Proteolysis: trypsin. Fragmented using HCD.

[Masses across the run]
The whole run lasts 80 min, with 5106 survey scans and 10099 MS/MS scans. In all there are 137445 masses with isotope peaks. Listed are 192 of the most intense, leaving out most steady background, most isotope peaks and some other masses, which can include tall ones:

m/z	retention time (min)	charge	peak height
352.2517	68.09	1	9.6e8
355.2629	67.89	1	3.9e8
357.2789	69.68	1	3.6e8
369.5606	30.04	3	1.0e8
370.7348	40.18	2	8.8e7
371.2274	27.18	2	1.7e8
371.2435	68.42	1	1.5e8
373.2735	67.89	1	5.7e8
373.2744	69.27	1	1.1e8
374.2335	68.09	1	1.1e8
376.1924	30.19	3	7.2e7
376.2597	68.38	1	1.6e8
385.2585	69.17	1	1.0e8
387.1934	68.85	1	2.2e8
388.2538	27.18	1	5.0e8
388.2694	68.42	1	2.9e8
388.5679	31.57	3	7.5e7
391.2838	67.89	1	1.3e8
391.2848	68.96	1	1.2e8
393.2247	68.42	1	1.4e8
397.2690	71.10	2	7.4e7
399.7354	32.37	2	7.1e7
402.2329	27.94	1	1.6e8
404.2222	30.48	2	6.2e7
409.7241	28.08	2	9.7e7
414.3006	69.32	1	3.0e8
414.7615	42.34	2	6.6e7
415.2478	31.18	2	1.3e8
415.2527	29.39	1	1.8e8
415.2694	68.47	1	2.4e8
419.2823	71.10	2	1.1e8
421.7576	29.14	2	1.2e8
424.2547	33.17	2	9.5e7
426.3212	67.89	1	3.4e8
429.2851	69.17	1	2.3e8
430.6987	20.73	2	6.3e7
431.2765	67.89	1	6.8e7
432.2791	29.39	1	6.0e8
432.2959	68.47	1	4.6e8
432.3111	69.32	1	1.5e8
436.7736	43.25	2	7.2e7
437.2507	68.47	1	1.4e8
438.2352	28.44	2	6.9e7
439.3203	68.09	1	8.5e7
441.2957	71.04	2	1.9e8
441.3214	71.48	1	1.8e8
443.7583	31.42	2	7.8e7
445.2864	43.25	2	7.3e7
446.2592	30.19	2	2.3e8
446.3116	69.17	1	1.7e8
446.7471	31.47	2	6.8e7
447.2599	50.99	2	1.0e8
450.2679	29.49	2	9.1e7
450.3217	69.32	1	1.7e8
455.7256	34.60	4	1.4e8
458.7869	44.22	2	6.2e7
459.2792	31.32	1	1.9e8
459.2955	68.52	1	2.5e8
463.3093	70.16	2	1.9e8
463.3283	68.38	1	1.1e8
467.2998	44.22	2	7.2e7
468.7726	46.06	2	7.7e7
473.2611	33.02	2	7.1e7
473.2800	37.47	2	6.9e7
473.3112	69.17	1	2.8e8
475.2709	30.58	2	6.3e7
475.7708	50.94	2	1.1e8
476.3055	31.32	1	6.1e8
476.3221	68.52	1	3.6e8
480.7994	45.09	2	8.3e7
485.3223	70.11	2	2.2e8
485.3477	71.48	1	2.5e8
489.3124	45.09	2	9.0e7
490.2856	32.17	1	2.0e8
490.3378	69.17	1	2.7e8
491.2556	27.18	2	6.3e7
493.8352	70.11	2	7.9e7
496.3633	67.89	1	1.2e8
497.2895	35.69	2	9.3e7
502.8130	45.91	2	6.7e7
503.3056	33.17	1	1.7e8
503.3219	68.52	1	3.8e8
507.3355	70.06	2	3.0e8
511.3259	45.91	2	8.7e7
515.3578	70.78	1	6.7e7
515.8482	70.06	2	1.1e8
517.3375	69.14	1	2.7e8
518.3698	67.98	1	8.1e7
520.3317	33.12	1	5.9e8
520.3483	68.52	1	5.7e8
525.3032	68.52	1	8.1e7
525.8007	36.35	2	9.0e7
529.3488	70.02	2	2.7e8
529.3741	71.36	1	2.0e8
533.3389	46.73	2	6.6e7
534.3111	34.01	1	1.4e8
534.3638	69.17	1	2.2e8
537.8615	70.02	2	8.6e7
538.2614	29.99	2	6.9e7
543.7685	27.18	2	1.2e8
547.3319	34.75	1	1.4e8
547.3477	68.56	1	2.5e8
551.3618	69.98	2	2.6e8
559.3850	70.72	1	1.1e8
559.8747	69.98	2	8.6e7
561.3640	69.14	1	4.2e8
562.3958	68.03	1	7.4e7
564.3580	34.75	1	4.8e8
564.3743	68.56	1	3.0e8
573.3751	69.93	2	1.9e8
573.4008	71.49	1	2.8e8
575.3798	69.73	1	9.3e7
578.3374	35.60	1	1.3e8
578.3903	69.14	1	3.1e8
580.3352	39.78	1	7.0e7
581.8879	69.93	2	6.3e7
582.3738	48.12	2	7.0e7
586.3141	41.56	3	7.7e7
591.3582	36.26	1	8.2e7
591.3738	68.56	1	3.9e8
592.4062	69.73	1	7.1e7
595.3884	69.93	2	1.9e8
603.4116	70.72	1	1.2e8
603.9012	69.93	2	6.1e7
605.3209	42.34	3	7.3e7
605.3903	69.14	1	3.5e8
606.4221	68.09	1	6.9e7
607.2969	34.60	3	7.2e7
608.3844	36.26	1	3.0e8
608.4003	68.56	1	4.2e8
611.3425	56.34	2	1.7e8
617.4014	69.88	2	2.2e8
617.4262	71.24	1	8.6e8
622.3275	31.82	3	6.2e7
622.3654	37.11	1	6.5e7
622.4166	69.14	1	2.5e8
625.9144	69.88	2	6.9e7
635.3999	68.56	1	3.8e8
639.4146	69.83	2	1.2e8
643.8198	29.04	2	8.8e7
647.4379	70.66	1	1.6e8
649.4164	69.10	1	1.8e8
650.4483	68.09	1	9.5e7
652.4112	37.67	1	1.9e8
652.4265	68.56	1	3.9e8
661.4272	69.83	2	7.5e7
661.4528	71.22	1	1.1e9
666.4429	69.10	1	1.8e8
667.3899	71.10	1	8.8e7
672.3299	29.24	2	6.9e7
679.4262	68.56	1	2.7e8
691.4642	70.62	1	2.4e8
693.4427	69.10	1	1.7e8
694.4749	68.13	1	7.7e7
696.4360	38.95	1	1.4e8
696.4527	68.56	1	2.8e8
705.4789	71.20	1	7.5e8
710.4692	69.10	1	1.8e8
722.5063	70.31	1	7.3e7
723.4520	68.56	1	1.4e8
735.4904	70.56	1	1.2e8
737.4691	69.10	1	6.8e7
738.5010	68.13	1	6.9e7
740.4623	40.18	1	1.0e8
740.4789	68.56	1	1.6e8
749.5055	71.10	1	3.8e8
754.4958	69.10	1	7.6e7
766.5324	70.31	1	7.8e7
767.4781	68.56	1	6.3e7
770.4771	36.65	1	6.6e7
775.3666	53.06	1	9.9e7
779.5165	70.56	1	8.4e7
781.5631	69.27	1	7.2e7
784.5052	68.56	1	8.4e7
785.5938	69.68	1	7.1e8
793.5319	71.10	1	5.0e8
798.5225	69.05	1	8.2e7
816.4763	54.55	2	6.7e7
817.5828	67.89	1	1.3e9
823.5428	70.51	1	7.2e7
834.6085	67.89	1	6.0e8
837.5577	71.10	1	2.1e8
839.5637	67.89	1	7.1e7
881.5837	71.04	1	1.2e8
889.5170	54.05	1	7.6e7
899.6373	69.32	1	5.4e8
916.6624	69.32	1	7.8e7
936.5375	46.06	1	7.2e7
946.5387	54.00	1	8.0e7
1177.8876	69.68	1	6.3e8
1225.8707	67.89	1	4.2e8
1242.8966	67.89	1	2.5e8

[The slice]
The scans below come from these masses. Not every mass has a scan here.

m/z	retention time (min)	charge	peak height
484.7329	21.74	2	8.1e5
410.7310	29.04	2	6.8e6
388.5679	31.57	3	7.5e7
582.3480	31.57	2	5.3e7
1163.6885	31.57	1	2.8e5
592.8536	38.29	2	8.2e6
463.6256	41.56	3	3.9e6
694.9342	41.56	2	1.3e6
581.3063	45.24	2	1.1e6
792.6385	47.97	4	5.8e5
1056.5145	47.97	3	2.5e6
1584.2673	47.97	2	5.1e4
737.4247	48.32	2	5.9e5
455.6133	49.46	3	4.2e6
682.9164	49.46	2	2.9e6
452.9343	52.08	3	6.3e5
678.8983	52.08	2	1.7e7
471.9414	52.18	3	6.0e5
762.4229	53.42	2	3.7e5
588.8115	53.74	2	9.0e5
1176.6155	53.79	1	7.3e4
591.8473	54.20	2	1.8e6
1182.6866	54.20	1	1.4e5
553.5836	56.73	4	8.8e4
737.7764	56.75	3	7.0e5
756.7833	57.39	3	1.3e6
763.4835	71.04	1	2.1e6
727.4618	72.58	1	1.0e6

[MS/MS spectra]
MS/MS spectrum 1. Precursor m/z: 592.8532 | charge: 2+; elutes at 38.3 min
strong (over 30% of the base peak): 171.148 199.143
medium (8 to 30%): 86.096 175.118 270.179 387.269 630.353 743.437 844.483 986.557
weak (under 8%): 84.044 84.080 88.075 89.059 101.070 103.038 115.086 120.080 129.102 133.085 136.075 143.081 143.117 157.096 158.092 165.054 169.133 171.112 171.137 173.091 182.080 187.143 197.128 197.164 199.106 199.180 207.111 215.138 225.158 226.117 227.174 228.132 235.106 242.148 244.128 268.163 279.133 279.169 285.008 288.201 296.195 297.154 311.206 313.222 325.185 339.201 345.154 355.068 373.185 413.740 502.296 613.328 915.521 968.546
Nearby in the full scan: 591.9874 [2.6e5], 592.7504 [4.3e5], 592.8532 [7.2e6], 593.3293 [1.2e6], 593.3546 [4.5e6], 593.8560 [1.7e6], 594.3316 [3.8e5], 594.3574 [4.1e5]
Matches:
- VVAATLQDVIR (secure, 99%)
Peak assignments: {"175.118": "y1", "288.201": "y2", "387.269": "y3", "502.296": "y4", "630.353": "y5", "743.437": "y6", "844.483": "y7", "915.521": "y8", "986.557": "y9", "199.143": "b2", "270.179": "b3", "158.092": "y1-NH3", "613.328": "y5-NH3", "413.740": "y7-H2O++", "968.546": "y9-H2O", "171.148": "a2", "115.086": "AA-CO internal", "143.081": "AA internal", "143.117": "VA-CO internal", "171.112": "VA internal", "173.091": "AT internal", "187.143": "TL-CO internal", "197.128": "TL-H2O internal", "215.138": "TL internal", "226.117": "AAT-H2O internal", "242.148": "LQ internal", "244.128": "AAT internal", "84.044": "immonium Q-NH3", "86.096": "immonium L/I", "101.070": "immonium Q"}

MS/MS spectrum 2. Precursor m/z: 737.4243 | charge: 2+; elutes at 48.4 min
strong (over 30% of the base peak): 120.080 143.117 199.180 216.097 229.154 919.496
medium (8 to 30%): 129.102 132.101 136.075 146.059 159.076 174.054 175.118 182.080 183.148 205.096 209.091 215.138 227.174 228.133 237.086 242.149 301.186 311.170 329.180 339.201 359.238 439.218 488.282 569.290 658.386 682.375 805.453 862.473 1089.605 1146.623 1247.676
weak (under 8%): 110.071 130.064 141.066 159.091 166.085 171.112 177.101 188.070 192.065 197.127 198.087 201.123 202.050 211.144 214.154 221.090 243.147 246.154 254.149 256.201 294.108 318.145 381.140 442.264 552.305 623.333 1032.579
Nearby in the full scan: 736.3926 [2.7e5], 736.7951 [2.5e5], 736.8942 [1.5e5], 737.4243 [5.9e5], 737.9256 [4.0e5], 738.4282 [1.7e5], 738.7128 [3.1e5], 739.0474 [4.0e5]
Matches:
- IITGGLGGFGLELAR (secure, 99%)
Peak assignments: {"175.118": "y1", "246.154": "y2", "359.238": "y3", "488.282": "y4", "658.386": "y6", "805.453": "y7", "862.473": "y8", "919.496": "y9", "1032.579": "y10", "1089.605": "y11", "1146.623": "y12", "1247.676": "y13", "227.174": "b2", "442.264": "b5", "199.180": "a2", "198.087": "TGG-H2O internal", "216.097": "TGG internal", "228.133": "GGL internal", "329.180": "ITGG internal", "120.080": "immonium F"}

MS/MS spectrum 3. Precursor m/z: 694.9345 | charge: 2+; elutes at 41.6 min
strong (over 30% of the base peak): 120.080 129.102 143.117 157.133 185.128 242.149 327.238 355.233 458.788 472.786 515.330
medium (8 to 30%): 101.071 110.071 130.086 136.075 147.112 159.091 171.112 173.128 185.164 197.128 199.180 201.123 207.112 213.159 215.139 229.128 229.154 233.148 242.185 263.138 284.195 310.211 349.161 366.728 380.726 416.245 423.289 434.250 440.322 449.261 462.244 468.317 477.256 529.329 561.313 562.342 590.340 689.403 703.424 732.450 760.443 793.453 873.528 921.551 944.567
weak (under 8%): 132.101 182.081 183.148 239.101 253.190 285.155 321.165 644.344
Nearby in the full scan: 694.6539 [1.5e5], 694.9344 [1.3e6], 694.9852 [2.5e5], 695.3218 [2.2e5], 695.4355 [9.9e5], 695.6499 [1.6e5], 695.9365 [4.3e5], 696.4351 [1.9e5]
Matches:
- LAGLLKPGGHLVTL (secure, 99%)
Peak assignments: {"132.101": "y1", "233.148": "y2", "793.453": "y8", "921.551": "y9", "185.128": "b2", "242.149": "b3", "355.233": "b4", "468.317": "b5", "944.567": "b10", "472.786": "b10++", "529.329": "b11++", "215.139": "y2-H2O", "157.133": "a2", "327.238": "a4", "440.322": "a5", "284.195": "GLL internal", "349.161": "PGGH internal", "462.244": "PGGHL internal", "561.313": "PGGHLV internal", "110.071": "immonium H"}

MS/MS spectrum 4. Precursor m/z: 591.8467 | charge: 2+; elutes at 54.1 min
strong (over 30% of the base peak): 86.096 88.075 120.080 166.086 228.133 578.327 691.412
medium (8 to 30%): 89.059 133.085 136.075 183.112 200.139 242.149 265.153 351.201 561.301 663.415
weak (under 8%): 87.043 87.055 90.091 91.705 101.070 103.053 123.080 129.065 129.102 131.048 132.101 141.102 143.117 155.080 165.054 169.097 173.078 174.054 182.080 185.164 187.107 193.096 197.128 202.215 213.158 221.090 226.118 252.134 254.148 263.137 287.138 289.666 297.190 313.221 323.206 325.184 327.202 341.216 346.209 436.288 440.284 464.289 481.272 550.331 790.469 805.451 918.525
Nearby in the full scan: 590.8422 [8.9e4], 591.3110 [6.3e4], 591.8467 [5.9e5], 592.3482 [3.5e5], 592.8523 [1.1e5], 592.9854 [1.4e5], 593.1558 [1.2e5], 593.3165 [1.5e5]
Matches:
- AGVPPGVINIVF (secure, 99%)
Peak assignments: {"166.086": "y1", "265.153": "y2", "129.065": "b2", "228.133": "b3", "325.184": "b4", "578.327": "b7", "691.412": "b8", "805.451": "b9", "101.070": "a2", "200.139": "a3", "297.190": "a4", "550.331": "a7", "663.415": "a8", "155.080": "PG internal", "185.164": "VI-CO internal", "197.128": "VP internal", "213.158": "VI internal", "252.134": "PPG internal", "254.148": "GVP internal", "327.202": "VIN internal", "341.216": "INI internal", "351.201": "GVPP internal", "440.284": "VINI internal", "481.272": "PGVIN internal", "86.096": "immonium L/I", "87.055": "immonium N", "120.080": "immonium F"}

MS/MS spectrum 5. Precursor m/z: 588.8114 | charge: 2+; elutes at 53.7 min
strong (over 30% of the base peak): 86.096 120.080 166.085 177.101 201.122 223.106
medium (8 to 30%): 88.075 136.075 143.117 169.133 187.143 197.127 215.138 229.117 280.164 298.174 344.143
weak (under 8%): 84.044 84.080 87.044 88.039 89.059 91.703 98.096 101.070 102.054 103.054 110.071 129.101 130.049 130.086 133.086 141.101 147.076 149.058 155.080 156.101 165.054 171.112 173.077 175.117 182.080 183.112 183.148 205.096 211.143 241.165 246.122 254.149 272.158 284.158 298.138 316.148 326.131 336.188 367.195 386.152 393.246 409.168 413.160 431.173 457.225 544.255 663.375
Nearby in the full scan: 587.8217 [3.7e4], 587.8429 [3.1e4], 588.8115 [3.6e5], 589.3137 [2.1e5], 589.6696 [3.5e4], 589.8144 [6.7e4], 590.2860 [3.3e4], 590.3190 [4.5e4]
Matches:
- DIDLSPVTIGF (secure, 99%)
Peak assignments: {"166.085": "y1", "223.106": "y2", "336.188": "y3", "229.117": "b2", "344.143": "b3", "457.225": "b4", "544.255": "b5", "205.096": "y2-H2O", "326.131": "b3-H2O", "88.039": "a1", "201.122": "a2", "316.148": "a3", "143.117": "IG-CO internal", "169.133": "PV-CO internal", "171.112": "IG internal", "187.143": "TI-CO internal", "197.127": "PV internal", "215.138": "TI internal", "254.149": "TIG-H2O internal", "272.158": "TIG internal", "280.164": "LSP-H2O internal", "284.158": "SPV internal", "298.174": "LSP internal", "86.096": "immonium L/I", "120.080": "immonium F"}

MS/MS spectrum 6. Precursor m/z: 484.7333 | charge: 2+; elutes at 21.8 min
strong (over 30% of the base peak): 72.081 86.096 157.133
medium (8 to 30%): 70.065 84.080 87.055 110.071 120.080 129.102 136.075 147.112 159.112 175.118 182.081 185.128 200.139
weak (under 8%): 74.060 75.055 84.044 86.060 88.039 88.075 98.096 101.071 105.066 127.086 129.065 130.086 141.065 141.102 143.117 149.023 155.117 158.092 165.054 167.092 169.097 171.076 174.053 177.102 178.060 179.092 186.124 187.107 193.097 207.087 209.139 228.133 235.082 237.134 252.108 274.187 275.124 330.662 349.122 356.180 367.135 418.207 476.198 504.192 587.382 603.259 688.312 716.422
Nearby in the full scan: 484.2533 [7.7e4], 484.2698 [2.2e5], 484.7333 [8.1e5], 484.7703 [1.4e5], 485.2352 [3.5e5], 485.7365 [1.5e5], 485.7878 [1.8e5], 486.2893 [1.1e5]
Matches: unknown

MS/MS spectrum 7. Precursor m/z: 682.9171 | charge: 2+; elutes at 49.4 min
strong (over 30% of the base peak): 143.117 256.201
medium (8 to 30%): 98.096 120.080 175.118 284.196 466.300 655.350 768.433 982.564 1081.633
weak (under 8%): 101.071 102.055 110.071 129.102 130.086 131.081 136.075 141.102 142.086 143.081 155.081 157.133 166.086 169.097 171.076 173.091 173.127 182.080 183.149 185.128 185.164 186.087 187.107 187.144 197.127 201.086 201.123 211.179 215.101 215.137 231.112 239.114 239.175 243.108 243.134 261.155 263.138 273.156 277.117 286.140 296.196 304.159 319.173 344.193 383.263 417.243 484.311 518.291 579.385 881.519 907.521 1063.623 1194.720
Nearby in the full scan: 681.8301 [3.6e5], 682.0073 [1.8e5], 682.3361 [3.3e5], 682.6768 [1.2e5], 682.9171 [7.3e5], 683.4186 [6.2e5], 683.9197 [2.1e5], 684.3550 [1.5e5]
Matches:
- (cam)-ILVTLLHTLER (probable, 85%)
Peak assignments: {"175.118": "y1", "304.159": "y2", "417.243": "y3", "518.291": "y4", "655.350": "y5", "768.433": "y6", "881.519": "y7", "982.564": "y8", "1081.633": "y9", "1194.720": "y10", "284.196": "b2", "383.263": "b3", "484.311": "b4", "319.173": "y5-H2O++", "1063.623": "y9-H2O", "466.300": "b4-H2O", "579.385": "b5-H2O", "143.117": "a1", "256.201": "a2", "173.127": "VT-CO internal", "187.144": "TL-CO internal", "197.127": "TL-H2O internal", "201.123": "VT internal", "215.137": "TL internal", "239.114": "HT internal", "243.134": "LE internal", "102.055": "immonium E", "110.071": "immonium H"}

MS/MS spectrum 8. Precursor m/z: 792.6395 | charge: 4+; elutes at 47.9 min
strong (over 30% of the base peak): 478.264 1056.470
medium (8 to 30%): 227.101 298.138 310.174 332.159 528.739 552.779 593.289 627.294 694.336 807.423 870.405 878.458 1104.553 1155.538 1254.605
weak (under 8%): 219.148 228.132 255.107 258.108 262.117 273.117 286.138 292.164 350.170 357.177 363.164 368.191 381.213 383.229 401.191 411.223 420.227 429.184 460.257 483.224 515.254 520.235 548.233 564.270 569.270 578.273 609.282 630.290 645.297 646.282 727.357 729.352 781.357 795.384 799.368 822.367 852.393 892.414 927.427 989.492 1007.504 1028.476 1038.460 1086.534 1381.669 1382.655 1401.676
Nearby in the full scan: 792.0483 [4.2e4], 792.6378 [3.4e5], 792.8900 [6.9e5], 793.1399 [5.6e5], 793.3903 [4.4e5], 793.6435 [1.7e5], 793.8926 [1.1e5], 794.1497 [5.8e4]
Matches:
- SFGHPSSVAGEVVFNTGLGGYPEALTDPAYK (secure, 99%)
Peak assignments: {"310.174": "y2", "381.213": "y3", "478.264": "y4", "593.289": "y5", "694.336": "y6", "807.423": "y7", "878.458": "y8", "1007.504": "y9", "1104.553": "y10", "552.779": "y10++", "1381.669": "y13", "429.184": "b4", "799.368": "b8", "870.405": "b9", "927.427": "b10", "1056.470": "b11", "528.739": "b11++", "1155.538": "b12", "578.273": "b12++", "1254.605": "b13", "1401.676": "b14", "292.164": "y2-H2O", "460.257": "y4-H2O", "989.492": "y9-H2O", "1086.534": "y10-H2O", "781.357": "b8-H2O", "852.393": "b9-H2O", "1038.460": "b11-H2O", "569.270": "b12-H2O++", "401.191": "a4", "1028.476": "a11", "227.101": "PE internal", "228.132": "VAG internal", "255.107": "NTG-H2O internal", "258.108": "AGE internal", "262.117": "FN internal", "273.117": "NTG internal", "286.138": "GEV internal", "298.138": "PEA internal", "332.159": "PAY internal", "357.177": "VAGE internal", "363.164": "FNT internal", "411.223": "PEAL internal", "627.294": "PEALTD internal"}

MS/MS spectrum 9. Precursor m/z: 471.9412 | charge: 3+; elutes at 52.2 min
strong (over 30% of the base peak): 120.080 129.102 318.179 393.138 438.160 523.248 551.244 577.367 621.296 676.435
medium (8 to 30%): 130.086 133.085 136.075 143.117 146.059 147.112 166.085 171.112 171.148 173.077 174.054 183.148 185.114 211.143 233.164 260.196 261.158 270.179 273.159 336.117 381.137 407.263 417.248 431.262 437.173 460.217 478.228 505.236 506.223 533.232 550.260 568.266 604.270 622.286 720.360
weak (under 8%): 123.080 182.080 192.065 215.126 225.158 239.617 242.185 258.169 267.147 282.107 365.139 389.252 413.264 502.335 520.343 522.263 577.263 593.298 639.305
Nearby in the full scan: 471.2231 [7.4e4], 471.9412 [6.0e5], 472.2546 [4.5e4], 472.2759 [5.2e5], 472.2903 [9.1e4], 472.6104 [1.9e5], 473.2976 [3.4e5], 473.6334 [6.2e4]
Matches:
- QPD(cam)GIAVVGIFLK (outside chance, 20%)
- (cam)-QPDGIAVVGIFLK (outside chance, 15%)
Peak assignments for the first candidate: {"147.112": "y1", "260.196": "y2", "407.263": "y3", "520.343": "y4", "577.367": "y5", "676.435": "y6", "568.266": "b5", "639.305": "b6", "129.102": "y1-H2O", "130.086": "y1-NH3", "242.185": "y2-H2O", "389.252": "y3-H2O", "502.335": "y4-H2O", "381.137": "b3-NH3", "437.173": "b4-H2O", "438.160": "b4-NH3", "550.260": "b5-H2O", "551.244": "b5-NH3", "621.296": "b6-H2O", "720.360": "b7-H2O", "143.117": "GI-CO internal", "171.112": "GI internal", "233.164": "IF-CO internal", "261.158": "IF internal", "270.179": "AVV internal", "318.179": "GIF internal", "417.248": "VGIF internal", "431.262": "GIFL internal", "120.080": "immonium F"}

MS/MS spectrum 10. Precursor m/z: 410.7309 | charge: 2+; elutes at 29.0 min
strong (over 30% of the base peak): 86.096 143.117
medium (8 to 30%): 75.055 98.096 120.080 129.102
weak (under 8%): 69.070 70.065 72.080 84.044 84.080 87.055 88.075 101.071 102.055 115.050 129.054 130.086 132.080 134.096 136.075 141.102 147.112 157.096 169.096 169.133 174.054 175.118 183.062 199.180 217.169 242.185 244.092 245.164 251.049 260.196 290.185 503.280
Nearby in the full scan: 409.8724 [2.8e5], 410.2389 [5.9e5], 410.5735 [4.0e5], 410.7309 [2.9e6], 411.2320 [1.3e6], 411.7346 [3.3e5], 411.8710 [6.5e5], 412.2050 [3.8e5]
Matches:
- (cam)-IFGGEIK (uncertain, 50%)
Peak assignments: {"147.112": "y1", "260.196": "y2", "503.280": "y5", "129.102": "y1-H2O", "130.086": "y1-NH3", "242.185": "y2-H2O", "143.117": "a1", "290.185": "a2", "87.055": "GG-CO internal", "115.050": "GG internal", "244.092": "GGE internal", "84.044": "immonium E-H2O", "84.080": "immonium K-NH3", "86.096": "immonium L/I", "102.055": "immonium E", "120.080": "immonium F"}

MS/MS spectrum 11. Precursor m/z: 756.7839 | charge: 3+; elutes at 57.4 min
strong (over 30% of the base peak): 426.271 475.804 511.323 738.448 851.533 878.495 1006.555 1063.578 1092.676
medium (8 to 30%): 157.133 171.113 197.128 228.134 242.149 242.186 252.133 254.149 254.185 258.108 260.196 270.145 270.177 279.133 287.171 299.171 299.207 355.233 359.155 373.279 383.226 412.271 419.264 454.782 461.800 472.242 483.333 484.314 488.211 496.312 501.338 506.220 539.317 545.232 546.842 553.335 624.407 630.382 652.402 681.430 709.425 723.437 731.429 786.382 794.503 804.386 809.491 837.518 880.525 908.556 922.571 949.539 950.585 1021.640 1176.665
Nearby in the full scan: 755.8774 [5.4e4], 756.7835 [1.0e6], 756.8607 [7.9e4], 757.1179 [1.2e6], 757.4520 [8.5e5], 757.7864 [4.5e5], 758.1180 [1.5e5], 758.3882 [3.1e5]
Matches:
- (cam)-IKPTALIGVAAIGGAFTEQILK (favoured, 80%)
Peak assignments: {"260.196": "y2", "373.279": "y3", "501.338": "y4", "630.382": "y5", "731.429": "y6", "878.495": "y7", "949.539": "y8", "1006.555": "y9", "1063.578": "y10", "1176.665": "y11", "171.113": "b1", "299.207": "b2", "681.430": "b6", "851.533": "b8", "426.271": "b8++", "475.804": "b9++", "1021.640": "b10", "511.323": "b10++", "1092.676": "b11", "546.842": "b11++", "242.186": "y2-H2O", "484.314": "y4-NH3", "228.134": "GVA internal", "242.149": "QI internal", "252.133": "PTA-H2O internal", "258.108": "EQ internal", "270.145": "PTA internal", "299.171": "GVAA internal", "355.233": "QIL internal", "359.155": "TEQ internal", "383.226": "PTAL internal", "472.242": "TEQI internal", "496.312": "PTALI internal", "506.220": "FTEQ internal", "553.335": "PTALIG internal"}

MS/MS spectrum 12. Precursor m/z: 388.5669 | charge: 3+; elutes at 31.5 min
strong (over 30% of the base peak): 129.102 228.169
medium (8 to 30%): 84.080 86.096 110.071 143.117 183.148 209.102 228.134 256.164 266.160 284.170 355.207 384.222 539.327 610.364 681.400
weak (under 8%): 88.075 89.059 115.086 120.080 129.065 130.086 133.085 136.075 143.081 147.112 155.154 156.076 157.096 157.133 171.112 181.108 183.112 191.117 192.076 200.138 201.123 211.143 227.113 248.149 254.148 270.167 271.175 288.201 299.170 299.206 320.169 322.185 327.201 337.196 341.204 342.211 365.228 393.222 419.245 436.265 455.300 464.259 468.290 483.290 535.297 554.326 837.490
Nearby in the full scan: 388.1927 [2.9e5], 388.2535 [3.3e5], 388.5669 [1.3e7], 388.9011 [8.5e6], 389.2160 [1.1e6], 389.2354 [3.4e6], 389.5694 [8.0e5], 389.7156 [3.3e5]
Matches:
- (cam)-VVAGVAAALAHK (probable, 90%)
Peak assignments: {"147.112": "y1", "284.170": "y2", "355.207": "y3", "468.290": "y4", "539.327": "y5", "270.167": "y5++", "610.364": "y6", "681.400": "y7", "341.204": "y7++", "837.490": "y9", "419.245": "y9++", "157.096": "b1", "256.164": "b2", "327.201": "b3", "384.222": "b4", "483.290": "b5", "554.326": "b6", "130.086": "y1-NH3", "266.160": "y2-H2O", "337.196": "y3-H2O", "129.102": "a1", "228.169": "a2", "299.206": "a3", "115.086": "AA-CO internal", "129.065": "AG internal", "143.081": "AA internal", "143.117": "VA-CO internal", "171.112": "VA internal", "181.108": "AH-CO internal", "209.102": "AH internal", "228.134": "VAG internal", "299.170": "AGVA internal", "322.185": "LAH internal", "393.222": "ALAH internal", "84.080": "immonium K-NH3", "86.096": "immonium L/I", "110.071": "immonium H"}

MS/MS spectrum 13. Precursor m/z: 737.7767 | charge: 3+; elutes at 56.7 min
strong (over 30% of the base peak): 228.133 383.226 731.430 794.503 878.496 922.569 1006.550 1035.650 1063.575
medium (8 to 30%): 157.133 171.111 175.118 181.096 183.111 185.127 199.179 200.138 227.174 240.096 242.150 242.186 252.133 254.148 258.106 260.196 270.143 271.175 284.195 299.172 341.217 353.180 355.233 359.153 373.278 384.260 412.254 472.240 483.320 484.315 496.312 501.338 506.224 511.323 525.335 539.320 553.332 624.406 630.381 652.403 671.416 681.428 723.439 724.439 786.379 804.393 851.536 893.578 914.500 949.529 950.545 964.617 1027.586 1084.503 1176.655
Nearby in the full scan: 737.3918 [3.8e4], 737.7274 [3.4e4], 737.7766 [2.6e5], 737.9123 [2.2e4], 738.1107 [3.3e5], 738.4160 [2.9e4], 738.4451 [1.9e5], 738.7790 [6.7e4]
Matches:
- IKPTALIGVAAIGGAFTEQILK (probable, 95%)
Peak assignments: {"260.196": "y2", "373.278": "y3", "501.338": "y4", "630.381": "y5", "731.430": "y6", "878.496": "y7", "949.529": "y8", "1006.550": "y9", "1063.575": "y10", "1176.655": "y11", "242.186": "b2", "511.323": "b5", "624.406": "b6", "794.503": "b8", "893.578": "b9", "964.617": "b10", "1035.650": "b11", "484.315": "y4-NH3", "157.133": "AL-CO internal", "171.111": "IG internal", "185.127": "AL internal", "199.179": "LI-CO internal", "227.174": "LI internal", "228.133": "GVA internal", "240.096": "EQ-H2O internal", "242.150": "QI internal", "252.133": "PTA-H2O internal", "258.106": "EQ internal", "270.143": "PTA internal", "284.195": "LIG internal", "299.172": "GVAA internal", "341.217": "IGVA internal", "355.233": "QIL internal", "359.153": "TEQ internal", "383.226": "PTAL internal", "472.240": "TEQI internal", "496.312": "PTALI internal", "506.224": "FTEQ internal", "553.332": "PTALIG internal"}

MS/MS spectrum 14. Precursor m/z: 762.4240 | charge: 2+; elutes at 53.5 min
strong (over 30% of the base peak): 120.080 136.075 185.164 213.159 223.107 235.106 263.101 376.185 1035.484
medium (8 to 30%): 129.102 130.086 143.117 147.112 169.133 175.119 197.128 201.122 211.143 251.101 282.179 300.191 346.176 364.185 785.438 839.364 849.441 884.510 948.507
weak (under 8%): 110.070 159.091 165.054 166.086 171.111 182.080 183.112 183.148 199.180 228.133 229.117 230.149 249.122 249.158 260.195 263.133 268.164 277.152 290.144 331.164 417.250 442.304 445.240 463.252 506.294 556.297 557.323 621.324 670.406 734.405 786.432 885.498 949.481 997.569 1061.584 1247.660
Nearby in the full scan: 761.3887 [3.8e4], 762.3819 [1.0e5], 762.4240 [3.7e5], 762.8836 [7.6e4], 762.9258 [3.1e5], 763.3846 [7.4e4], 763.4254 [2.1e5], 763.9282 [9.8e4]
Matches:
- VISYLVDLDM(ox)VLK (secure, 99%)
Peak assignments: {"147.112": "y1", "260.195": "y2", "506.294": "y4", "621.324": "y5", "734.405": "y6", "849.441": "y7", "948.507": "y8", "1061.584": "y9", "213.159": "b2", "300.191": "b3", "463.252": "b4", "129.102": "y1-H2O", "130.086": "y1-NH3", "442.304": "y4-CH4SO", "557.323": "y5-CH4SO", "670.406": "y6-CH4SO", "785.438": "y7-CH4SO", "884.510": "y8-CH4SO", "282.179": "b3-H2O", "445.240": "b4-H2O", "885.498": "b8-H2O", "185.164": "a2", "346.176": "ISY-H2O internal", "364.185": "ISY internal", "136.075": "immonium Y"}

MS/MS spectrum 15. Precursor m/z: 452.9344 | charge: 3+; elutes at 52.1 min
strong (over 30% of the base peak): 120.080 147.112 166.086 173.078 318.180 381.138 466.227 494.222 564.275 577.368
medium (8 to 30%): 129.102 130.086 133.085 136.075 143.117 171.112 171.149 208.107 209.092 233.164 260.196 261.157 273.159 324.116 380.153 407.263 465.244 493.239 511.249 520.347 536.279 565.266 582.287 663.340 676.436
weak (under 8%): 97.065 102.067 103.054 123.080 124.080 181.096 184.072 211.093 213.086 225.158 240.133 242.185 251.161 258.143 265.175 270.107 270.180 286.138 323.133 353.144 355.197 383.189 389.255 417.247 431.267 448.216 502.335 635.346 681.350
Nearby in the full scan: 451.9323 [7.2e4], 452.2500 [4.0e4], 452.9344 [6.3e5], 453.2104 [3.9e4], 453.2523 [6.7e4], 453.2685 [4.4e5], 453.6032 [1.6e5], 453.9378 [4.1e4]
Matches:
- QPDGIAVVGIFLK (secure, 99%)
Peak assignments: {"147.112": "y1", "260.196": "y2", "407.263": "y3", "520.347": "y4", "577.368": "y5", "676.436": "y6", "511.249": "b5", "582.287": "b6", "681.350": "b7", "129.102": "y1-H2O", "130.086": "y1-NH3", "242.185": "y2-H2O", "389.255": "y3-H2O", "502.335": "y4-H2O", "208.107": "b2-H2O", "209.092": "b2-NH3", "323.133": "b3-H2O", "324.116": "b3-NH3", "380.153": "b4-H2O", "381.138": "b4-NH3", "493.239": "b5-H2O", "494.222": "b5-NH3", "564.275": "b6-H2O", "663.340": "b7-H2O", "143.117": "GI-CO internal", "171.112": "GI internal", "213.086": "PD internal", "233.164": "IF-CO internal", "261.157": "IF internal", "270.107": "PDG internal", "270.180": "AVV internal", "286.138": "DGI internal", "318.180": "GIF internal", "383.189": "PDGI internal", "417.247": "VGIF internal", "431.267": "GIFL internal", "120.080": "immonium F"}

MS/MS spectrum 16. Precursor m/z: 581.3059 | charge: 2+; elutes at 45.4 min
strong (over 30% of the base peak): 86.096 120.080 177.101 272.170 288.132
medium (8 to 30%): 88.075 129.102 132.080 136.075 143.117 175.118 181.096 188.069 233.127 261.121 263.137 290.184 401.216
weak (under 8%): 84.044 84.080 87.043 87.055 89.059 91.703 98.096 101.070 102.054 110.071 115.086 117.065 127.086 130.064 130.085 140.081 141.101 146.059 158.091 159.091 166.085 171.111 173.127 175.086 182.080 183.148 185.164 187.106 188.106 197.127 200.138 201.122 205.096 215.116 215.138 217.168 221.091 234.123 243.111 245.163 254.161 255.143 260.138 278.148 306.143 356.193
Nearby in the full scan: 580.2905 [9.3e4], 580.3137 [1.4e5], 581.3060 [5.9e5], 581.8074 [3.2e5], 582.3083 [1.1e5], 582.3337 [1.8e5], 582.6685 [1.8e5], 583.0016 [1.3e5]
Matches:
- (cam)-FTLVAWDPR (probable, 85%)
Peak assignments: {"175.118": "y1", "272.170": "y2", "205.096": "b1", "306.143": "b2", "158.091": "y1-NH3", "254.161": "y2-H2O", "255.143": "y2-NH3", "288.132": "b2-H2O", "401.216": "b3-H2O", "177.101": "a1", "278.148": "a2", "143.117": "VA-CO internal", "171.111": "VA internal", "197.127": "TL-H2O internal", "215.138": "TL internal", "86.096": "immonium L/I", "120.080": "immonium F", "159.091": "immonium W"}

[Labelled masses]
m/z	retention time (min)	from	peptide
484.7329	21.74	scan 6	no label
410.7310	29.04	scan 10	(cam)-IFGGEIK (uncertain)
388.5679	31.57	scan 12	(cam)-VVAGVAAALAHK
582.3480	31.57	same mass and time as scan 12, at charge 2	(cam)-VVAGVAAALAHK
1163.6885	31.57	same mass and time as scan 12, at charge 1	(cam)-VVAGVAAALAHK
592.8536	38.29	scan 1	VVAATLQDVIR
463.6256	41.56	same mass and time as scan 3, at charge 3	LAGLLKPGGHLVTL
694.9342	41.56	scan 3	LAGLLKPGGHLVTL
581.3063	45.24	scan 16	(cam)-FTLVAWDPR
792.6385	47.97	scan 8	SFGHPSSVAGEVVFNTGLGGYPEALTDPAYK
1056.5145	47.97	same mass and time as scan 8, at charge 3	SFGHPSSVAGEVVFNTGLGGYPEALTDPAYK
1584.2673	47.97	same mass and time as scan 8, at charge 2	SFGHPSSVAGEVVFNTGLGGYPEALTDPAYK
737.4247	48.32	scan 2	IITGGLGGFGLELAR
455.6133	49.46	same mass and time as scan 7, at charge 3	(cam)-ILVTLLHTLER
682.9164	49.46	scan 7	(cam)-ILVTLLHTLER
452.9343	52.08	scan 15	QPDGIAVVGIFLK
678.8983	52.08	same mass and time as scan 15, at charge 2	QPDGIAVVGIFLK
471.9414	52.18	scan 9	QPD(cam)GIAVVGIFLK (only a guess)
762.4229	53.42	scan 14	VISYLVDLDM(ox)VLK
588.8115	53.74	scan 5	DIDLSPVTIGF
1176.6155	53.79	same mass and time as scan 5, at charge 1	DIDLSPVTIGF
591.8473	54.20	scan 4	AGVPPGVINIVF
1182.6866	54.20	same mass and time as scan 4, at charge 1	AGVPPGVINIVF
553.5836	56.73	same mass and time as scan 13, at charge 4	IKPTALIGVAAIGGAFTEQILK
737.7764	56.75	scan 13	IKPTALIGVAAIGGAFTEQILK
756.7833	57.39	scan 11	(cam)-IKPTALIGVAAIGGAFTEQILK (uncertain)
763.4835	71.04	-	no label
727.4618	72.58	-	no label